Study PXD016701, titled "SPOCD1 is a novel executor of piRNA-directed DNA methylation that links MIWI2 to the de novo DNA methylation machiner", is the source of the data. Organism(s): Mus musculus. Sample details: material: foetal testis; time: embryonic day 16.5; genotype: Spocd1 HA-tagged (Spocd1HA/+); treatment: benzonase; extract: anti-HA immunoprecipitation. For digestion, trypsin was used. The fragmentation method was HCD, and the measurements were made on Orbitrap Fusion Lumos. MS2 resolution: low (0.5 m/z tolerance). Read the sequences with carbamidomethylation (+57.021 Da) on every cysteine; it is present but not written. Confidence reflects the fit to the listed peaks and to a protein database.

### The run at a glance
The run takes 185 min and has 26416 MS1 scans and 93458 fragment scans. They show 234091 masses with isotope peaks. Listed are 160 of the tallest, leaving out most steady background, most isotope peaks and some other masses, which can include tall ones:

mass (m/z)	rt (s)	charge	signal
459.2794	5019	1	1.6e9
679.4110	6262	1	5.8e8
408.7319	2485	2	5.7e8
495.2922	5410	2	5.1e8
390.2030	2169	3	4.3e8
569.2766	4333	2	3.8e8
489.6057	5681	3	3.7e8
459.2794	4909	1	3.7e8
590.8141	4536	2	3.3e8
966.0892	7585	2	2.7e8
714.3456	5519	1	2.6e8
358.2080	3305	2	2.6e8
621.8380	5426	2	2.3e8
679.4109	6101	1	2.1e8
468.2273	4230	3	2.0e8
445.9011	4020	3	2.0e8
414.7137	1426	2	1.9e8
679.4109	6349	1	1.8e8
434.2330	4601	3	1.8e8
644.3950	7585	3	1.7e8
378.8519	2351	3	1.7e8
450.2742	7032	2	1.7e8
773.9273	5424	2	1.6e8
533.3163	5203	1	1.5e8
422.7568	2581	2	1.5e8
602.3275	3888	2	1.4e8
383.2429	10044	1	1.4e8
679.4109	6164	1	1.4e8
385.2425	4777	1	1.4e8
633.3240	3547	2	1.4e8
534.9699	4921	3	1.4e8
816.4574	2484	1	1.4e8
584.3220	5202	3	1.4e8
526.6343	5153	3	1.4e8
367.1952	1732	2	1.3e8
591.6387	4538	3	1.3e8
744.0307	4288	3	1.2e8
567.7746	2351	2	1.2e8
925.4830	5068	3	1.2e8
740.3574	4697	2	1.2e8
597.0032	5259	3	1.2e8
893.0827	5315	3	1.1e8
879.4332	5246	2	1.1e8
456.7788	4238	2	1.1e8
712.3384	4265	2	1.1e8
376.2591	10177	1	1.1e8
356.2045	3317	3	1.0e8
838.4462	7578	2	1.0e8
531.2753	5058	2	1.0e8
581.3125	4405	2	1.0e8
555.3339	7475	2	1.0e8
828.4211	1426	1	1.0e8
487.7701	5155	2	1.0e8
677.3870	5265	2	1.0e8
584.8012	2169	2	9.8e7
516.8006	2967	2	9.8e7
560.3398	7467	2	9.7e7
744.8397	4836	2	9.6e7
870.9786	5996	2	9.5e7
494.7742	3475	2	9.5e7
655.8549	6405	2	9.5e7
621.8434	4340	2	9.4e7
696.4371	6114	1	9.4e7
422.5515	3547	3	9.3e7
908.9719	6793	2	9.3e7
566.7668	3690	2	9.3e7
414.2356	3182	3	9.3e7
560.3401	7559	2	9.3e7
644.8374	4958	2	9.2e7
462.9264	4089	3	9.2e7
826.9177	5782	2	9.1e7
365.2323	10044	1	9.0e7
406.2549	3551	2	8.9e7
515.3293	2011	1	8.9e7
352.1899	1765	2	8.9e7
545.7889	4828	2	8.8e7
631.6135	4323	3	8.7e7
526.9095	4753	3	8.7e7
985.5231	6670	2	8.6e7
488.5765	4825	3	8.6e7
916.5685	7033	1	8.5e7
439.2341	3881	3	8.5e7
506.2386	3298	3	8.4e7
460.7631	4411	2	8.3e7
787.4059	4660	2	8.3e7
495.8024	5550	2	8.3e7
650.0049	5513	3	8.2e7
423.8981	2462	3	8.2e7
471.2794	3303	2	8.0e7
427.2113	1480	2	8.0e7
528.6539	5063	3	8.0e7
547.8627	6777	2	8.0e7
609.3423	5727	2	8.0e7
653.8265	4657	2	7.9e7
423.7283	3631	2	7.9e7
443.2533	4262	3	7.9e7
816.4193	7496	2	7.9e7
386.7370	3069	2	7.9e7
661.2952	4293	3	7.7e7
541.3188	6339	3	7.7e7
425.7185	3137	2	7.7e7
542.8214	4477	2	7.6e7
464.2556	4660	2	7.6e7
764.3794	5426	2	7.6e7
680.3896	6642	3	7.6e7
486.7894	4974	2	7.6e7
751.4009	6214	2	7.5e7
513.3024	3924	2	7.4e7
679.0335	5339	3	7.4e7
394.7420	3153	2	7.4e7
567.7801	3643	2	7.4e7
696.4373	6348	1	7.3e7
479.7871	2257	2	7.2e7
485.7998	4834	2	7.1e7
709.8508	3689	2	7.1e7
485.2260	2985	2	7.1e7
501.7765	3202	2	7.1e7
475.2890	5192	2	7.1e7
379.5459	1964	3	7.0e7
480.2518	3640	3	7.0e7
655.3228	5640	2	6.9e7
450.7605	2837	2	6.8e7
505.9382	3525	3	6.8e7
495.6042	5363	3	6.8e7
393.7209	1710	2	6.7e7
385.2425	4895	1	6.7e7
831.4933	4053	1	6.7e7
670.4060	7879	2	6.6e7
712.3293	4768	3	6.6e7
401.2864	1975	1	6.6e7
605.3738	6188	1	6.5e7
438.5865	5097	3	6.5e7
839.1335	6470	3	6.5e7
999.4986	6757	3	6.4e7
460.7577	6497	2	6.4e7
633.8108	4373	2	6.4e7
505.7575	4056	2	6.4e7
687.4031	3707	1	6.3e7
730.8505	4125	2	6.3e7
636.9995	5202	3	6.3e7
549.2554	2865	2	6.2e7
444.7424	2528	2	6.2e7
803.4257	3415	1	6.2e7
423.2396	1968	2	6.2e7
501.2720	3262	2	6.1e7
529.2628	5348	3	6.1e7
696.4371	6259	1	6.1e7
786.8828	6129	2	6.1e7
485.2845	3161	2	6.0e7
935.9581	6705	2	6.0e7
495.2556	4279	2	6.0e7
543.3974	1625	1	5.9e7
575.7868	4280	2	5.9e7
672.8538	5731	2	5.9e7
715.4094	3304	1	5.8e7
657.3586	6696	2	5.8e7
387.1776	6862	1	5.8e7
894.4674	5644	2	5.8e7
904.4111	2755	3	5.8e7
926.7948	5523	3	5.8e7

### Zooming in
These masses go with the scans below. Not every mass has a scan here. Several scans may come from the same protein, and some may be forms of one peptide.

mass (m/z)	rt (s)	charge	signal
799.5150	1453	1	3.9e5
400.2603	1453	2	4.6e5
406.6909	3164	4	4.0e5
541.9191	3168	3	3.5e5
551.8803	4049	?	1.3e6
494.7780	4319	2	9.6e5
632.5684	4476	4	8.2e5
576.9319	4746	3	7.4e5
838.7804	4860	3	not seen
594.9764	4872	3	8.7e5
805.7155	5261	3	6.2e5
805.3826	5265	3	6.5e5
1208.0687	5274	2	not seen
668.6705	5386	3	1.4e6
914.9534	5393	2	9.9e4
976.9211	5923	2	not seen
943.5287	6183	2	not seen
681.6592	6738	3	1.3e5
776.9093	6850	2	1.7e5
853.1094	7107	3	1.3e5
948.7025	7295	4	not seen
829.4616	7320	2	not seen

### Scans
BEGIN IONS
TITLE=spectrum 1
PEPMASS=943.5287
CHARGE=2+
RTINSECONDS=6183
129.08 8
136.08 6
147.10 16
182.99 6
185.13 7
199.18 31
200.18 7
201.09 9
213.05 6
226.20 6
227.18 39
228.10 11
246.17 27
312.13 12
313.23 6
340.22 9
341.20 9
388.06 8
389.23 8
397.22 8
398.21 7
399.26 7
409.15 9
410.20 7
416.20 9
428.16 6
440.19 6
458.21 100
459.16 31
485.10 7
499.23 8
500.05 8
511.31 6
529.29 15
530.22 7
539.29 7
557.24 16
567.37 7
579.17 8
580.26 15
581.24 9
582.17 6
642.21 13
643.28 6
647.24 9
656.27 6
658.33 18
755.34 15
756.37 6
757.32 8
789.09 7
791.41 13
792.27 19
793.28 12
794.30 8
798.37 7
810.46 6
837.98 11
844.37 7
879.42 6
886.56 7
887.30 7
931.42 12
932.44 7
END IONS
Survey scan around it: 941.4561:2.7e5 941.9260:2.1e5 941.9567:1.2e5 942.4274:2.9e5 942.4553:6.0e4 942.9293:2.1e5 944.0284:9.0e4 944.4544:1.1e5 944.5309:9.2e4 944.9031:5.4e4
Labelled peaks: 147.10 -> y1; 246.17 -> y2; 458.21 -> y4; 557.24 -> y5; 658.33 -> y6; 757.32 -> y7; 844.37 -> y8; 931.42 -> y9; 227.18 -> b2; 340.22 -> b3; 642.21 -> b6; 755.34 -> b7; 129.08 -> y1-H2O; 440.19 -> y4-H2O; 539.29 -> y5-H2O; 409.15 -> b4-H2O; 199.18 -> a2; 312.13 -> a3; 798.37 -> a8; 459.16 -> y4 13C; 643.28 -> b6 13C; 756.37 -> b7 13C; 932.44 -> y9 13C
Putative peptide: IILSTNIAESSVTVPDVK
Reliability: 0.99
Close rivals: none
Source protein: ATP-dependent RNA helicase TDRD9 (Tdrd9, Q14BI7)

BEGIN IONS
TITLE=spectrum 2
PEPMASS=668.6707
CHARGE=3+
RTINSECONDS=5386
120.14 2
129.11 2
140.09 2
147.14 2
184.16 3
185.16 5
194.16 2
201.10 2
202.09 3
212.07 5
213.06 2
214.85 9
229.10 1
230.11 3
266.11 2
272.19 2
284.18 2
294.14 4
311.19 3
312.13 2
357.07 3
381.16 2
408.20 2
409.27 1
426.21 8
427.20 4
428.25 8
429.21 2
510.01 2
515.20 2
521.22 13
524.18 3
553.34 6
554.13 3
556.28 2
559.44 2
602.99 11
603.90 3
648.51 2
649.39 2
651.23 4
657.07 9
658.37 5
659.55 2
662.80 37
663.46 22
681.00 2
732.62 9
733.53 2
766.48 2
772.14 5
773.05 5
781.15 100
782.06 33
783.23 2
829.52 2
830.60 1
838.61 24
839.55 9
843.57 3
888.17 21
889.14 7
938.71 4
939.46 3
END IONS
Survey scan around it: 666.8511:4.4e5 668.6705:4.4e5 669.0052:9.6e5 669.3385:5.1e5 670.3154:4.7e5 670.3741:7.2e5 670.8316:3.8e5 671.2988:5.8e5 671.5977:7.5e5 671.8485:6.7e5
Labelled peaks: 428.25 -> y3; 214.85 -> y3^2+; 510.01 -> y8^2+; 602.99 -> y10^2+; 732.62 -> y12^2+; 781.15 -> y13^2+; 521.22 -> y13^3+; 838.61 -> y14^2+; 888.17 -> y15^2+; 938.71 -> y16^2+; 230.11 -> b2; 212.07 -> b2-H2O; 311.19 -> b3-H2O; 426.21 -> b4-H2O; 524.18 -> b5-NH3; 202.09 -> a2; 662.80 -> precursor-H2O^3+; 429.21 -> y3 13C
Putative peptide: QTVDPMQVSFNTLDRPR
Reliability: 0.99
Close rivals: none
Source protein: ATP-dependent RNA helicase TDRD9 (Tdrd9, Q14BI7)

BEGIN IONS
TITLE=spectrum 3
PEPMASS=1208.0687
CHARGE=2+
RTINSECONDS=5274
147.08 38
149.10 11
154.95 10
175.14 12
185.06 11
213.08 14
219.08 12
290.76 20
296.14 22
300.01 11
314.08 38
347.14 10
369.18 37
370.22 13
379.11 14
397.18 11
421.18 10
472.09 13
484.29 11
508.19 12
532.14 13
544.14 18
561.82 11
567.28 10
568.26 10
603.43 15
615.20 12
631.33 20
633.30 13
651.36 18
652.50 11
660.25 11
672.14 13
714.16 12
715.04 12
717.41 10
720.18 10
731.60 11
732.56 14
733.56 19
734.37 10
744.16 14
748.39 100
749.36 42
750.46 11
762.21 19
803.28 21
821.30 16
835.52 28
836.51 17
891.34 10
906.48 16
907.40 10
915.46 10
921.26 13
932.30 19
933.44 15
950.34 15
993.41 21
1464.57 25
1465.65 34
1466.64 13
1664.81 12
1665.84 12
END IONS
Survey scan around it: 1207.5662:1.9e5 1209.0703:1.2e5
Labelled peaks: 175.14 -> y1; 369.18 -> y3; 651.36 -> y6; 748.39 -> y7; 835.52 -> y8; 906.48 -> y9; 993.41 -> y10; 1464.57 -> y14; 1664.81 -> y16; 821.30 -> b8; 950.34 -> b9; 633.30 -> y6-H2O; 484.29 -> b5-H2O; 803.28 -> b8-H2O; 932.30 -> b9-H2O; 370.22 -> y3 13C; 749.36 -> y7 13C; 836.51 -> y8 13C; 907.40 -> y9 13C; 1665.84 -> y16 13C
Putative peptide: TSPDTTFAEPTCLSASPPNAPPR via the M+1 peak
Reliability: 0.99
Close rivals: none
Source protein: Rho GTPase-activating protein 10 (Arhgap10, Q6Y5D8)

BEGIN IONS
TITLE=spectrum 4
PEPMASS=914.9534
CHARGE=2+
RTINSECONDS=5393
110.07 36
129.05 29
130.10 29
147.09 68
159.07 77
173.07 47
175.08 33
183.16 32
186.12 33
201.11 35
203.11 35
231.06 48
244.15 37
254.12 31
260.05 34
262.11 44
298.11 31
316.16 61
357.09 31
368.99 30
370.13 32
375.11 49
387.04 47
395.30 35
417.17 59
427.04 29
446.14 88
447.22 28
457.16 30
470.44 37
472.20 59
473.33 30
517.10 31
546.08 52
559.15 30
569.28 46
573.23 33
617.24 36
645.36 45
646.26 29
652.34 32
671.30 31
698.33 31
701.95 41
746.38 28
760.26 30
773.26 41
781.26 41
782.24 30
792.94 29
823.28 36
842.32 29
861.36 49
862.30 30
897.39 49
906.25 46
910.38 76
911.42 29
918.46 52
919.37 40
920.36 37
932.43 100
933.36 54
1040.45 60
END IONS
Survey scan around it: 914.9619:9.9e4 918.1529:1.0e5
Labelled peaks: 147.09 -> y1; 260.05 -> y2; 375.11 -> y3; 472.20 -> y4; 573.23 -> y5; 773.26 -> y7; 1040.45 -> y10; 231.06 -> b2; 417.17 -> b3; 546.08 -> b4; 617.24 -> b5; 129.05 -> y1-H2O; 159.07 -> imm W
Putative peptide: TEWEAATPAVAETPDIK
Reliability: 0.99
Close rivals: none
Source protein: Small ribosomal subunit protein uS7 (Rps5, P97461)

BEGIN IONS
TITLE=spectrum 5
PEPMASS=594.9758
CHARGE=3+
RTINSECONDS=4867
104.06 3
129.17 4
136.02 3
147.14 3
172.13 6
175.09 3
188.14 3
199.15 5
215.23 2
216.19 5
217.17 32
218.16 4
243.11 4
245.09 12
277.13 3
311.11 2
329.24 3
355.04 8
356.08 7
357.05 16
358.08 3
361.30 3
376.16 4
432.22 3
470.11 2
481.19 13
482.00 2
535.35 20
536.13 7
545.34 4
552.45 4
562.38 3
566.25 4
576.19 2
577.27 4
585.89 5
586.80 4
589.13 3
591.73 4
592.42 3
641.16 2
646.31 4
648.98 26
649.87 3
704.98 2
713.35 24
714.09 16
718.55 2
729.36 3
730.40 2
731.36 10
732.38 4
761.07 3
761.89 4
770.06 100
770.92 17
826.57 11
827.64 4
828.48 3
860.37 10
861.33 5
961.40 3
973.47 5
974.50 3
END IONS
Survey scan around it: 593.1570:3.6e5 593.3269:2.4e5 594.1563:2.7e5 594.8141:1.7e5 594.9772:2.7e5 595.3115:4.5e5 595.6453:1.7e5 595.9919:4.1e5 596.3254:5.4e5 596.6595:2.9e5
Labelled peaks: 175.09 -> y1; 361.30 -> y3; 646.31 -> y5; 535.35 -> y9^2+; 648.98 -> y11^2+; 713.35 -> y12^2+; 770.06 -> y13^2+; 826.57 -> y14^2+; 245.09 -> b2; 217.17 -> a2
Putative peptide: MILENIPNPDREVSR
Reliability: 0.99
Close rivals: none
Source protein: N-alpha-acetyltransferase 35, NatC auxiliary subunit (Naa35, Q6PHQ8)

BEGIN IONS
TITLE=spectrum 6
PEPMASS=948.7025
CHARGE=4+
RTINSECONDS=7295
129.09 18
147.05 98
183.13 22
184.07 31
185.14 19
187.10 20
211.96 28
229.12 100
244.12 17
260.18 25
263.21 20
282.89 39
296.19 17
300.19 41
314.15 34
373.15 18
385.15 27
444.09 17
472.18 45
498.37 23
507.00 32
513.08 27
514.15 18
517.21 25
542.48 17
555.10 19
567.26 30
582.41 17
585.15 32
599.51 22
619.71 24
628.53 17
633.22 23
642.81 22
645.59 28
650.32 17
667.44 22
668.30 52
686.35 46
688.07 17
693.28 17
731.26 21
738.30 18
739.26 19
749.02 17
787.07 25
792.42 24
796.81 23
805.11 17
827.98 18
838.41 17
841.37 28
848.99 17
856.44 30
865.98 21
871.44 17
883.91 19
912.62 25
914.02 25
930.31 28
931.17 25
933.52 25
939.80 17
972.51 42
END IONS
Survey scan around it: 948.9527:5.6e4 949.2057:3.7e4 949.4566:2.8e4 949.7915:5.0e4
Labelled peaks: 147.05 -> y1; 260.18 -> y2; 667.44 -> y5; 686.35 -> y18^3+; 229.12 -> b2; 300.19 -> b3; 129.09 -> y1-H2O; 650.32 -> y5-NH3; 585.15 -> b6-H2O
Putative peptide: NNASTDYDLSDKSINPLGGFVHYGEVTNDFIM(+15.99)LK via the M+1 peak
Reliability: 0.45
Close rivals: NNASTDYDLSDKSINPLGGFVHYGEVTN(+0.98)DFIM(+15.99)LK [0.30]
Source protein: Large ribosomal subunit protein uL3 (Rpl3, P27659), if the peptide is right

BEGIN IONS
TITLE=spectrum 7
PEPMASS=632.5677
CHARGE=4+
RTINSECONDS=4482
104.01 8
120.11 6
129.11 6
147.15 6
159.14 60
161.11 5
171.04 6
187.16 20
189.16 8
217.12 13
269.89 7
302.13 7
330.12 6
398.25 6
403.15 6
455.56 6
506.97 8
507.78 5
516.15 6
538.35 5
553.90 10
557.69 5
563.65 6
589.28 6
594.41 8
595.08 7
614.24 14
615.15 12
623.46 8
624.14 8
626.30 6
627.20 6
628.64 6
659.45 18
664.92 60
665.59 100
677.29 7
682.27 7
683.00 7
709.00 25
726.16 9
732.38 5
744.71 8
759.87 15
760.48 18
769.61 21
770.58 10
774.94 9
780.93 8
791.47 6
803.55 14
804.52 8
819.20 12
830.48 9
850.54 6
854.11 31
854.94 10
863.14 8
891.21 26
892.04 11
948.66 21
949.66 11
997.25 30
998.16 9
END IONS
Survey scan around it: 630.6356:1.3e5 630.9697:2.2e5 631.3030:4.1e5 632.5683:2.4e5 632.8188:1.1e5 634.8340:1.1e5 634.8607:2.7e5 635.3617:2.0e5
Labelled peaks: 538.35 -> y4; 398.25 -> y6^2+; 726.16 -> y12^2+; 769.61 -> y13^2+; 819.20 -> y14^2+; 891.21 -> y16^2+; 948.66 -> y17^2+; 997.25 -> y18^2+; 664.92 -> y18^3+; 709.00 -> y19^3+; 187.16 -> b2; 302.13 -> b3; 403.15 -> b4; 803.55 -> b8; 760.48 -> y13-H2O^2+; 516.15 -> b5-H2O; 159.14 -> a2; 104.01 -> imm M; 804.52 -> b8 13C
Putative peptide: SVDTMPDGSVSSPLKDDEKHLLR via the M+1 peak
Reliability: 0.99
Close rivals: none
Source protein: ATP-dependent RNA helicase TDRD9 (Tdrd9, Q14BI7)

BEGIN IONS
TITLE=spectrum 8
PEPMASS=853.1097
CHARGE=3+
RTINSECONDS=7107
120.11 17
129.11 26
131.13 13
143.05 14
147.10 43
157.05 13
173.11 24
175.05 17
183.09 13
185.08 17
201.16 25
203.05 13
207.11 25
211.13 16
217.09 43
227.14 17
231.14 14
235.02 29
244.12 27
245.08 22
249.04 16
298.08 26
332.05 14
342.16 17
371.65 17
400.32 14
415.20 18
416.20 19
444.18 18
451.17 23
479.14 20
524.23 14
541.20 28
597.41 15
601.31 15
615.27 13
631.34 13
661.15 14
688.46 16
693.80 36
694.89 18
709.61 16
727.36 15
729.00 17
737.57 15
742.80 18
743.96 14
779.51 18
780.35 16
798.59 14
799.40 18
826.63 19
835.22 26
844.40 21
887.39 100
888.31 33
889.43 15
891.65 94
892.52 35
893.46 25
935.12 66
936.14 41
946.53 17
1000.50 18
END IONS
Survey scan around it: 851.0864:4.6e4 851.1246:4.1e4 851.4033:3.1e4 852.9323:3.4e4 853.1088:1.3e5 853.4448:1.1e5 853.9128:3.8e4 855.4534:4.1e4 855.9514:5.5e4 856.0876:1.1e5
Labelled peaks: 175.05 -> y1; 887.39 -> y7; 1000.50 -> y8; 891.65 -> y16^2+; 935.12 -> y17^2+; 693.80 -> y19^3+; 235.02 -> b2; 332.05 -> b3; 479.14 -> b4; 779.51 -> b15^2+; 157.05 -> y1-H2O; 217.09 -> b2-H2O; 207.11 -> a2; 120.11 -> imm F; 888.31 -> y7 13C
Putative peptide: M(+15.99)SPFPLSPAASIVDKLPECVINR
Reliability: 0.90
Close rivals: none
Source protein: Rho GTPase-activating protein 10 (Arhgap10, Q6Y5D8)

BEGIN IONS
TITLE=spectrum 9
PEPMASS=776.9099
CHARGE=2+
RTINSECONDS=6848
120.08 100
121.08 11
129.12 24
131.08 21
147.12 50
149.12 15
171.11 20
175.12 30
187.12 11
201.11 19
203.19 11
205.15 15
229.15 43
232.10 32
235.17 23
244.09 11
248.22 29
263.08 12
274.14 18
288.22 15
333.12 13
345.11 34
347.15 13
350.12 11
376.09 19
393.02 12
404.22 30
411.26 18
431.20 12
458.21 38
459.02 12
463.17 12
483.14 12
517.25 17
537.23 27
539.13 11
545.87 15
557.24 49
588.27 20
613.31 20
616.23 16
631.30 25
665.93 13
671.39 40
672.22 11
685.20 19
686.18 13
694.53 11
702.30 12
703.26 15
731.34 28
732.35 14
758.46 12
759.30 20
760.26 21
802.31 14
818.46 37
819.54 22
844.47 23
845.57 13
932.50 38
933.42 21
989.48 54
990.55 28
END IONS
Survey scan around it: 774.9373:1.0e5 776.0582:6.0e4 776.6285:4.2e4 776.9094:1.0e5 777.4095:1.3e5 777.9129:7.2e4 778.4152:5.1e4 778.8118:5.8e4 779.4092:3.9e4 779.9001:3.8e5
Labelled peaks: 175.12 -> y1; 274.14 -> y2; 345.11 -> y3; 458.21 -> y4; 557.24 -> y5; 671.39 -> y6; 818.46 -> y7; 932.50 -> y8; 989.48 -> y9; 545.87 -> y10^2+; 229.15 -> b2; 376.09 -> b3; 463.17 -> b4; 201.11 -> a2; 120.08 -> imm F; 459.02 -> y4 13C; 672.22 -> y6 13C; 819.54 -> y7 13C; 933.42 -> y8 13C; 990.55 -> y9 13C
Putative peptide: LDFSTGNFNVLAVR
Reliability: 0.99
Close rivals: none
Source protein: Translocating chain-associated membrane protein 1 (Tram1, Q91V04)

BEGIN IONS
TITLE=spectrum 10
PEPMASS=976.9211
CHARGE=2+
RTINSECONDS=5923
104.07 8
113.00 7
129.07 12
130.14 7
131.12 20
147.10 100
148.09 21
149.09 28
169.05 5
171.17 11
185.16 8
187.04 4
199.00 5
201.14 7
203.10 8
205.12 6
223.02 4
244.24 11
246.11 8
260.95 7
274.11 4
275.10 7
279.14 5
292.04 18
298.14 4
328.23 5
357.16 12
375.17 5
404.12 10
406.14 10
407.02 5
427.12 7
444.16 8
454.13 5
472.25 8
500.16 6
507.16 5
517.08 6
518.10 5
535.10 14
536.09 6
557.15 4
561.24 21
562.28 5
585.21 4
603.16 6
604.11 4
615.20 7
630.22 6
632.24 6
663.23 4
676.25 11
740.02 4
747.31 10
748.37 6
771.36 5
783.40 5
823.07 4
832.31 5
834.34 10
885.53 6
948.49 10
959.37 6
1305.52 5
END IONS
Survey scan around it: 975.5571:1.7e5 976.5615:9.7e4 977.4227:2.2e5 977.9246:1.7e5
Labelled peaks: 147.10 -> y1; 246.11 -> y2; 375.17 -> y3; 561.24 -> y4; 676.25 -> y5; 747.31 -> y6; 834.34 -> y7; 948.49 -> y8; 1305.52 -> y11; 292.04 -> b2; 406.14 -> b3; 535.10 -> b4; 129.07 -> y1-H2O; 357.16 -> y3-H2O; 274.11 -> b2-H2O; 517.08 -> b4-H2O; 630.22 -> b5-H2O; 507.16 -> a4; 536.09 -> b4 13C; 562.28 -> y4 13C; 748.37 -> y6 13C
Putative peptide: MCNELDLENSADWEVK
Reliability: 0.99
Close rivals: none
Source protein: Rho GTPase-activating protein 10 (Arhgap10, Q6Y5D8)

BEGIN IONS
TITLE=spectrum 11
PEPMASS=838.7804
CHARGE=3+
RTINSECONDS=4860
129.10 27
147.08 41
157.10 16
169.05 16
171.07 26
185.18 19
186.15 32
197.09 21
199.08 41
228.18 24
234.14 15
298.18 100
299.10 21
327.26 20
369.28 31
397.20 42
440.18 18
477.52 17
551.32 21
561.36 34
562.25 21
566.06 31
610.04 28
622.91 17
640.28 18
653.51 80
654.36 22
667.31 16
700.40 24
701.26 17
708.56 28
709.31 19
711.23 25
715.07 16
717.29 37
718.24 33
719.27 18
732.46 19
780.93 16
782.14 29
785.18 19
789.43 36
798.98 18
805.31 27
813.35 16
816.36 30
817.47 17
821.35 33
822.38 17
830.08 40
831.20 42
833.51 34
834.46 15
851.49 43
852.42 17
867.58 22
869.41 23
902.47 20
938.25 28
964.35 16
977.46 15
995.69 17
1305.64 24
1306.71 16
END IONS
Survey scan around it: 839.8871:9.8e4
Labelled peaks: 147.08 -> y1; 234.14 -> y2; 816.36 -> y8; 477.52 -> y9^2+; 561.36 -> y11^2+; 1305.64 -> y13; 653.51 -> y13^2+; 902.47 -> y18^2+; 938.25 -> y19^2+; 995.69 -> y20^2+; 805.31 -> y24^3+; 199.08 -> b2; 298.18 -> b3; 397.20 -> b4; 640.28 -> b6; 711.23 -> b7; 869.41 -> b9; 129.10 -> y1-H2O; 171.07 -> a2; 717.29 -> y7 or y14^2+; 817.47 -> y8 13C
Putative peptide: TPVVQN(+0.98)AASIVQPSPAHVGQQGLSK
Reliability: 0.90
Close rivals: TPVVQ(+0.98)NAASIVQPSPAHVGQQGLSK [0.05]
Source protein: Transcriptional repressor p66-beta (Gatad2b, Q8VHR5)

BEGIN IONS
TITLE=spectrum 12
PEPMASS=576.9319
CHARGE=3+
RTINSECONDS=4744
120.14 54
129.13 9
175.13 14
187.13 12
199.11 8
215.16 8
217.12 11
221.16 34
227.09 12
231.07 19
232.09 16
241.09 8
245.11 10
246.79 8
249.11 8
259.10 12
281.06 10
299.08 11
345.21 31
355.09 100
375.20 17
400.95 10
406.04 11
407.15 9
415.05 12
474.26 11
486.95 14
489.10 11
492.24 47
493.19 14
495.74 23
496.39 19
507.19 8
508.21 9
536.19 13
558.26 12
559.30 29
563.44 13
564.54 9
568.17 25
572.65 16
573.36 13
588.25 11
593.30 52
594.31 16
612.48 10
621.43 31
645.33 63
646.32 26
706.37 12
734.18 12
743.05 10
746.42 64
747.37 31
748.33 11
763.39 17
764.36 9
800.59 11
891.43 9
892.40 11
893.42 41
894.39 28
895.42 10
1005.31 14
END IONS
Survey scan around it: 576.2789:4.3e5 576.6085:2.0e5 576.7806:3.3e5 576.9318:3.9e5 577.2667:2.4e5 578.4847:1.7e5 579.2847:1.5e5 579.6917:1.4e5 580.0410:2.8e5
Labelled peaks: 175.13 -> y1; 232.09 -> y2; 345.21 -> y3; 492.24 -> y4; 246.79 -> y4^2+; 593.30 -> y5; 706.37 -> y6; 892.40 -> y8; 621.43 -> y11^2+; 743.05 -> y13^2+; 800.59 -> y14^2+; 245.11 -> b2; 474.26 -> y4-H2O; 227.09 -> b2-H2O; 568.17 -> b5-NH3; 1005.31 -> b9-H2O; 217.12 -> a2; 120.14 -> imm F; 493.19 -> y4 13C; 594.31 -> y5 13C
Putative peptide: EDENPHDGELTFLGR
Reliability: 0.99
Close rivals: none
Source protein: ATP-dependent RNA helicase TDRD9 (Tdrd9, Q14BI7)

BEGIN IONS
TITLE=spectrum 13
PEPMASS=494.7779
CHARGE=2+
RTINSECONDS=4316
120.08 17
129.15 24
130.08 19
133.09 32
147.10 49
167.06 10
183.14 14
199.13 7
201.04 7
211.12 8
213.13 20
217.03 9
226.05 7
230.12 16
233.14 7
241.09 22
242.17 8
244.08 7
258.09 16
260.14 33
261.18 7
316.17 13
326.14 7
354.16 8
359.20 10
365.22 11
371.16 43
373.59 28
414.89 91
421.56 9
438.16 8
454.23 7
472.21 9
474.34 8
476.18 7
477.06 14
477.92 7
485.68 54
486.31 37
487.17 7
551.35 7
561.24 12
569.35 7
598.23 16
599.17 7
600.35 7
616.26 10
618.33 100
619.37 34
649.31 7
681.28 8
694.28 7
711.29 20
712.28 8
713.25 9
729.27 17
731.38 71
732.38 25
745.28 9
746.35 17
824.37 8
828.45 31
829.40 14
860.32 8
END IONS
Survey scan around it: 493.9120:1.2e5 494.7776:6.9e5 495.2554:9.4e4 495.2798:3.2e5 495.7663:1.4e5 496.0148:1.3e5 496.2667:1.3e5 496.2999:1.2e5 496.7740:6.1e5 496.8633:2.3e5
Labelled peaks: 147.10 -> y1; 260.14 -> y2; 474.34 -> y4; 561.24 -> y5; 618.33 -> y6; 731.38 -> y7; 828.45 -> y8; 414.89 -> y8^2+; 258.09 -> b2; 371.16 -> b3; 616.26 -> b6; 729.27 -> b7; 129.15 -> y1-H2O; 598.23 -> b6-H2O; 711.29 -> b7-H2O; 824.37 -> b8-H2O; 133.09 -> a1; 230.12 -> a2; 485.68 -> precursor-H2O^2+; 599.17 -> b6-H2O 13C; 619.37 -> y6 13C; 712.28 -> b7-H2O 13C; 732.38 -> y7 13C; 829.40 -> y8 13C
Putative peptide: CPLGSTILK
Reliability: 0.99
Close rivals: none
Source protein: ATP-dependent RNA helicase TDRD9 (Tdrd9, Q14BI7)

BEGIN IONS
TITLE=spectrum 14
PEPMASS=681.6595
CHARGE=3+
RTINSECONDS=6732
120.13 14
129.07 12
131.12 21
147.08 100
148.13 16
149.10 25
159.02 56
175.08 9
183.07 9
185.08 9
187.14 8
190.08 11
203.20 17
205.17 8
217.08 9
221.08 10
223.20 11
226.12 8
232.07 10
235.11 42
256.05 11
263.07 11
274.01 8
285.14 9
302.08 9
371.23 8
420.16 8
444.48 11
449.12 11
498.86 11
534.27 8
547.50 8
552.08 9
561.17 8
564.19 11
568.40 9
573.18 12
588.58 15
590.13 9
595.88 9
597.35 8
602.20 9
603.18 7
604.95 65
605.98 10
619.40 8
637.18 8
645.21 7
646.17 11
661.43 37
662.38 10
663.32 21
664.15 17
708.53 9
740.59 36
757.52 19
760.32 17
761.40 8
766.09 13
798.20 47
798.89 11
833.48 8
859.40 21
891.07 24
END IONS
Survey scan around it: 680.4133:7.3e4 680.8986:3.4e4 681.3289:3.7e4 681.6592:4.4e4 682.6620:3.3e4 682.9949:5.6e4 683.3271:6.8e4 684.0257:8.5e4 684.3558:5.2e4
Labelled peaks: 175.08 -> y1; 760.32 -> y6; 859.40 -> y7; 498.86 -> y8^2+; 604.95 -> y10^2+; 798.20 -> y14^2+; 891.07 -> y15^2+; 263.07 -> b2; 449.12 -> b3; 235.11 -> a2; 564.19 -> y4 or b4; 661.43 -> y5 or y11^2+; 740.59 -> y13^2+ or b13^2+; 120.13 -> imm F; 159.02 -> imm W; 761.40 -> y6 13C
Putative peptide: DFWDSAIPDHVVPEM(+15.99)LR
Reliability: 0.99
Close rivals: none
Source protein: ATP-dependent RNA helicase TDRD9 (Tdrd9, Q14BI7)

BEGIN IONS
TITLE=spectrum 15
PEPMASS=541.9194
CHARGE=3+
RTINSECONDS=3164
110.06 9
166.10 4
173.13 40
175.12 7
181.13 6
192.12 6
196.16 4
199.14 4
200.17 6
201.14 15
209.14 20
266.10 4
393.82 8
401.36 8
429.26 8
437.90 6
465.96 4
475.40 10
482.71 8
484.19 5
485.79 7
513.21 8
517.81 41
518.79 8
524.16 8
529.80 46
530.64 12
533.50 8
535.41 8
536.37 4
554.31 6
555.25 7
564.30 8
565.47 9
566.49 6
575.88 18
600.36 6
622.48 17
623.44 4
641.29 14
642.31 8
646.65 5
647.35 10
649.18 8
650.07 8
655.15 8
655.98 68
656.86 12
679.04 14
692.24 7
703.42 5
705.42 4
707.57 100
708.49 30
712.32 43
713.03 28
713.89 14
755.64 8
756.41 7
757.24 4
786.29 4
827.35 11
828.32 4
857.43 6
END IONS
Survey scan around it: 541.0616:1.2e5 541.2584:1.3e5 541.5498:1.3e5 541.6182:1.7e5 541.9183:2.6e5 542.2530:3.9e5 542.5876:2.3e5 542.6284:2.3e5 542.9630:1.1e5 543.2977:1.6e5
Labelled peaks: 175.12 -> y1; 554.31 -> y6; 641.29 -> y7; 827.35 -> y8; 482.71 -> y9^2+; 575.88 -> y11^2+; 655.98 -> y12^2+; 712.32 -> y13^2+; 475.40 -> y13^3+; 201.14 -> b2; 564.30 -> b10^2+; 173.13 -> a2; 110.06 -> imm H; 828.32 -> y8 13C
Putative peptide: SLICGEHWSGGAHGR
Reliability: 0.99
Close rivals: none
Source protein: ATP-dependent RNA helicase TDRD9 (Tdrd9, Q14BI7)

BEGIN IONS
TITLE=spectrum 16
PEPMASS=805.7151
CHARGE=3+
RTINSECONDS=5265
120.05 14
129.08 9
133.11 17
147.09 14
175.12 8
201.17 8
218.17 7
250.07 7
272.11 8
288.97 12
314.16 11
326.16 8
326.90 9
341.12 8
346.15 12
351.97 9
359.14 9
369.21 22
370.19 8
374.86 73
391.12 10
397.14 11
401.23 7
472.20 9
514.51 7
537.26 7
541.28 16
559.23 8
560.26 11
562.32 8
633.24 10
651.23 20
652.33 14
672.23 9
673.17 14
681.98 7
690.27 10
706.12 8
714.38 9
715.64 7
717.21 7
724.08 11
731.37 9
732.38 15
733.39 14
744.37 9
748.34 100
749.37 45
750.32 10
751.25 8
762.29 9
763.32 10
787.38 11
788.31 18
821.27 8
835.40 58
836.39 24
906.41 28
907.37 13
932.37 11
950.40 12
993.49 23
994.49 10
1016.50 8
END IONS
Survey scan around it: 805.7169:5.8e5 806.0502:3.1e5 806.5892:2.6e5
Labelled peaks: 175.12 -> y1; 272.11 -> y2; 369.21 -> y3; 651.23 -> y6; 326.16 -> y6^2+; 748.34 -> y7; 374.86 -> y7^2+; 835.40 -> y8; 906.41 -> y9; 993.49 -> y10; 401.23 -> b4; 201.17 -> b4^2+; 821.27 -> b8; 950.40 -> b9; 537.26 -> y5-NH3; 731.37 -> y7-NH3; 932.37 -> b9-H2O; 120.05 -> imm F; 370.19 -> y3 13C; 749.37 -> y7 13C; 836.39 -> y8 13C; 907.37 -> y9 13C; 994.49 -> y10 13C
Putative peptide: TSPDTTFAEPTCLSASPPNAPPR via the M+1 peak
Reliability: 0.99
Close rivals: none
Source protein: Rho GTPase-activating protein 10 (Arhgap10, Q6Y5D8)

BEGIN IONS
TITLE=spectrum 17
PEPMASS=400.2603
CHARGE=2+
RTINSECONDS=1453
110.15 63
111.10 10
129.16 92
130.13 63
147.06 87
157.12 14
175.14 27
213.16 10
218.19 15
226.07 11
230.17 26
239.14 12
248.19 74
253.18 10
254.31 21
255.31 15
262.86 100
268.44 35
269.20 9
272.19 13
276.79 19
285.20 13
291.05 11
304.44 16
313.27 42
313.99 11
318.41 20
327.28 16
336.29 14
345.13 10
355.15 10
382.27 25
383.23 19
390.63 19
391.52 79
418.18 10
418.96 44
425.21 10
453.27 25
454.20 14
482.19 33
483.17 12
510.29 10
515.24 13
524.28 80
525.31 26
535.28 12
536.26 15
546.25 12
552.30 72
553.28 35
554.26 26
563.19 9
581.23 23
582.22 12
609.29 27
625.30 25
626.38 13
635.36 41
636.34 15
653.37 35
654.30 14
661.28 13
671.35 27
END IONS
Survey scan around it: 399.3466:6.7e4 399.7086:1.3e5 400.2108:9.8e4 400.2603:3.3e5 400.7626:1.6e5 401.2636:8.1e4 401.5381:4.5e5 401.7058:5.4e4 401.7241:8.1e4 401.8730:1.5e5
Labelled peaks: 147.06 -> y1; 248.19 -> y2; 418.18 -> y4; 515.24 -> y5; 285.20 -> b2; 382.27 -> b3; 453.27 -> b4; 552.30 -> b5; 653.37 -> b6; 230.17 -> y2-H2O; 535.28 -> b5-NH3; 635.36 -> b6-H2O; 129.16 -> a1 or y1-H2O; 391.52 -> precursor-H2O^2+; 553.28 -> b5 13C; 654.30 -> b6 13C
Putative peptide: RKPAVTK
Reliability: 0.95
Close rivals: none
Source protein: Translocating chain-associated membrane protein 1 (Tram1, Q91V04)

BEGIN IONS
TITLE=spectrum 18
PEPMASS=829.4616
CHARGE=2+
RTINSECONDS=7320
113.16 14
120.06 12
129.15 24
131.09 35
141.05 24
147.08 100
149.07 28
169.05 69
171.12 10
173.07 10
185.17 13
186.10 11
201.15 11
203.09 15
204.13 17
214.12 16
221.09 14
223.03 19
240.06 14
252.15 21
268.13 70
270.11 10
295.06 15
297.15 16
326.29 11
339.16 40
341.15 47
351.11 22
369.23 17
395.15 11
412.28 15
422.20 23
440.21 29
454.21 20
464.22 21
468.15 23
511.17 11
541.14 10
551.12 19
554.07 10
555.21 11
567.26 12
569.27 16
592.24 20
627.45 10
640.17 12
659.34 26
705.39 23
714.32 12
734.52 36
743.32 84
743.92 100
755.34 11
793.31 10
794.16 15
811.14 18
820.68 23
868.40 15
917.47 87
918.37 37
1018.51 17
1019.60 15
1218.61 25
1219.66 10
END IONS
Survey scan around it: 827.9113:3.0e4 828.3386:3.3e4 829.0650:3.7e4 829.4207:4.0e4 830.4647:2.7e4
Labelled peaks: 147.08 -> y1; 204.13 -> y2; 351.11 -> y3; 464.22 -> y4; 592.24 -> y5; 705.39 -> y6; 917.47 -> y8; 1018.51 -> y9; 1218.61 -> y11; 659.34 -> y12^2+; 743.92 -> y14^2+; 794.16 -> y15^2+; 173.07 -> b2; 270.11 -> b3; 341.15 -> b4; 440.21 -> b5; 511.17 -> b6; 640.17 -> b7; 734.52 -> y14-H2O^2+; 252.15 -> b3-H2O; 422.20 -> b5-H2O; 412.28 -> a5; 820.68 -> precursor-H2O^2+; 120.06 -> imm F; 918.37 -> y8 13C; 1219.66 -> y11 13C
Putative peptide: ATPAVAETPDIKLFGK
Reliability: 0.99
Close rivals: none
Source protein: Small ribosomal subunit protein uS7 (Rps5, P97461)

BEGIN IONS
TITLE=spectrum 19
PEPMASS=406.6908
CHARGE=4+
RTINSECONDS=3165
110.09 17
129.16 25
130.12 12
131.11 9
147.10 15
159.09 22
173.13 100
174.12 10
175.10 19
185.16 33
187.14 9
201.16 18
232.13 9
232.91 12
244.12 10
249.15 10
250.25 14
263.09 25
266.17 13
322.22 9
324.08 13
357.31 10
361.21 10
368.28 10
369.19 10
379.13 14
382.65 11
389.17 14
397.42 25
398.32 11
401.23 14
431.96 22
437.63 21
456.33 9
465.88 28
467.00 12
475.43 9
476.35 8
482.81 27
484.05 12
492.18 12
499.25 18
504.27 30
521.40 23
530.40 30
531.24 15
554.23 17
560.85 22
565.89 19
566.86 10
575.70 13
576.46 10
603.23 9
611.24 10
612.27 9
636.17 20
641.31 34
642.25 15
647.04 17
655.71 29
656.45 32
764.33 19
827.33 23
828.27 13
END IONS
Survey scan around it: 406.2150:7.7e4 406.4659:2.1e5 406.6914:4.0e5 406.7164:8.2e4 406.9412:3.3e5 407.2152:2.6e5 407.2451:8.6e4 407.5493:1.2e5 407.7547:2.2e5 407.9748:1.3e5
Same neutral mass as scan 15, at another charge and at about the same time. The peaks in common include scan 15's b2, y1, y6, y7, y8, y9^2+, y11^2+ and y12^2+.
Labelled peaks: 175.10 -> y1; 232.13 -> y2; 369.19 -> y3; 185.16 -> y3^2+; 554.23 -> y6; 641.31 -> y7; 827.33 -> y8; 482.81 -> y9^2+; 575.70 -> y11^2+; 655.71 -> y12^2+; 201.16 -> b2; 492.18 -> b8^2+; 173.13 -> a2; 110.09 -> imm H; 159.09 -> imm W; 828.27 -> y8 13C
Putative peptide: SLICGEHWSGGAHGR
Reliability: 0.99
Close rivals: none
Source protein: ATP-dependent RNA helicase TDRD9 (Tdrd9, Q14BI7)

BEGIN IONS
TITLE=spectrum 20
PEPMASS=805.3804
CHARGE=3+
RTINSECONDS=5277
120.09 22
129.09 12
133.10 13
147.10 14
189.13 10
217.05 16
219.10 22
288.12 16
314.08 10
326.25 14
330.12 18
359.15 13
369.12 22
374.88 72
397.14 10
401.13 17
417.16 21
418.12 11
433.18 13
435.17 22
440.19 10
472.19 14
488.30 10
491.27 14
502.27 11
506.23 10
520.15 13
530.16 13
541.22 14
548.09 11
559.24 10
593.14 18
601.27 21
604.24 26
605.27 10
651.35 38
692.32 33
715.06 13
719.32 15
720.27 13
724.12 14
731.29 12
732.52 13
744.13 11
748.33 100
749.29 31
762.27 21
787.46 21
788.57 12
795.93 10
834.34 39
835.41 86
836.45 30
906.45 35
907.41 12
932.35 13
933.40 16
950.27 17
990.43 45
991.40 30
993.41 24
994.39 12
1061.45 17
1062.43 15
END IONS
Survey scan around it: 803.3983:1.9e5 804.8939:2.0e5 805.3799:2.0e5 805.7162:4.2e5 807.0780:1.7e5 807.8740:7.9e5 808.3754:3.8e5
Labelled peaks: 369.12 -> y3; 440.19 -> y4; 651.35 -> y6; 326.25 -> y6^2+; 748.33 -> y7; 374.88 -> y7^2+; 835.41 -> y8; 906.45 -> y9; 993.41 -> y10; 189.13 -> b2; 401.13 -> b4; 502.27 -> b5; 950.27 -> b9; 834.34 -> b16^2+; 731.29 -> y7-NH3; 932.35 -> b9-H2O; 120.09 -> imm F; 749.29 -> y7 13C; 836.45 -> y8 13C; 907.41 -> y9 13C; 994.39 -> y10 13C
Putative peptide: TSPDTTFAEPTCLSASPPNAPPR
Reliability: 0.99
Close rivals: none
Source protein: Rho GTPase-activating protein 10 (Arhgap10, Q6Y5D8)

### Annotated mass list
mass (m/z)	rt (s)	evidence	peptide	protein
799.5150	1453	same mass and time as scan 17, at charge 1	RKPAVTK	Tram1
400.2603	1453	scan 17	RKPAVTK	Tram1
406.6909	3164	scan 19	SLICGEHWSGGAHGR	Tdrd9
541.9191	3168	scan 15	SLICGEHWSGGAHGR	Tdrd9
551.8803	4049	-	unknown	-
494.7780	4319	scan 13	CPLGSTILK	Tdrd9
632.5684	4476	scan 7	SVDTMPDGSVSSPLKDDEKHLLR via the M+1 peak	Tdrd9
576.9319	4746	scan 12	EDENPHDGELTFLGR	Tdrd9
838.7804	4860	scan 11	TPVVQN(+0.98)AASIVQPSPAHVGQQGLSK (site uncertain)	Gatad2b
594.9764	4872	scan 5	MILENIPNPDREVSR	Naa35
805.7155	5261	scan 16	TSPDTTFAEPTCLSASPPNAPPR via the M+1 peak	Arhgap10
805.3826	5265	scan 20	TSPDTTFAEPTCLSASPPNAPPR	Arhgap10
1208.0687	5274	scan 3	TSPDTTFAEPTCLSASPPNAPPR via the M+1 peak	Arhgap10
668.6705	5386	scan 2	QTVDPMQVSFNTLDRPR	Tdrd9
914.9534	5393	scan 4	TEWEAATPAVAETPDIK	Rps5
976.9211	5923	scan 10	MCNELDLENSADWEVK	Arhgap10
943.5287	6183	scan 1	IILSTNIAESSVTVPDVK	Tdrd9
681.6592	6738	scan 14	DFWDSAIPDHVVPEM(+15.99)LR	Tdrd9
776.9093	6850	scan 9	LDFSTGNFNVLAVR	Tram1
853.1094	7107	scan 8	M(+15.99)SPFPLSPAASIVDKLPECVINR	Arhgap10
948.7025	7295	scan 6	NNASTDYDLSDKSINPLGGFVHYGEVTNDFIM(+15.99)LK via the M+1 peak (only a guess)	Rpl3, if the peptide is right
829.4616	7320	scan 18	ATPAVAETPDIKLFGK	Rps5

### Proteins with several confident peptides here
- Scans 1, 2, 7, 12, 13, 14, 15 and 19: 7 peptides of ATP-dependent RNA helicase TDRD9 (Tdrd9, Q14BI7). These scans cover residues 442-459, 513-538, 583-597, 878-894, 1023-1037 and 1108-1130 of its 1383 residues.
- Scans 3, 8, 10, 16 and 20: 3 peptides of Rho GTPase-activating protein 10 (Arhgap10, Q6Y5D8). These scans cover residues 438-453, 576-598 and 709-731 of its 786 residues.
- Scans 4 and 18: 2 peptides of Small ribosomal subunit protein uS7 (Rps5, P97461). These scans cover residues 2-22 of its 204 residues.
- Scans 9 and 17: 2 peptides of Translocating chain-associated membrane protein 1 (Tram1, Q91V04). These scans cover residues 284-297 and 336-342 of its 374 residues.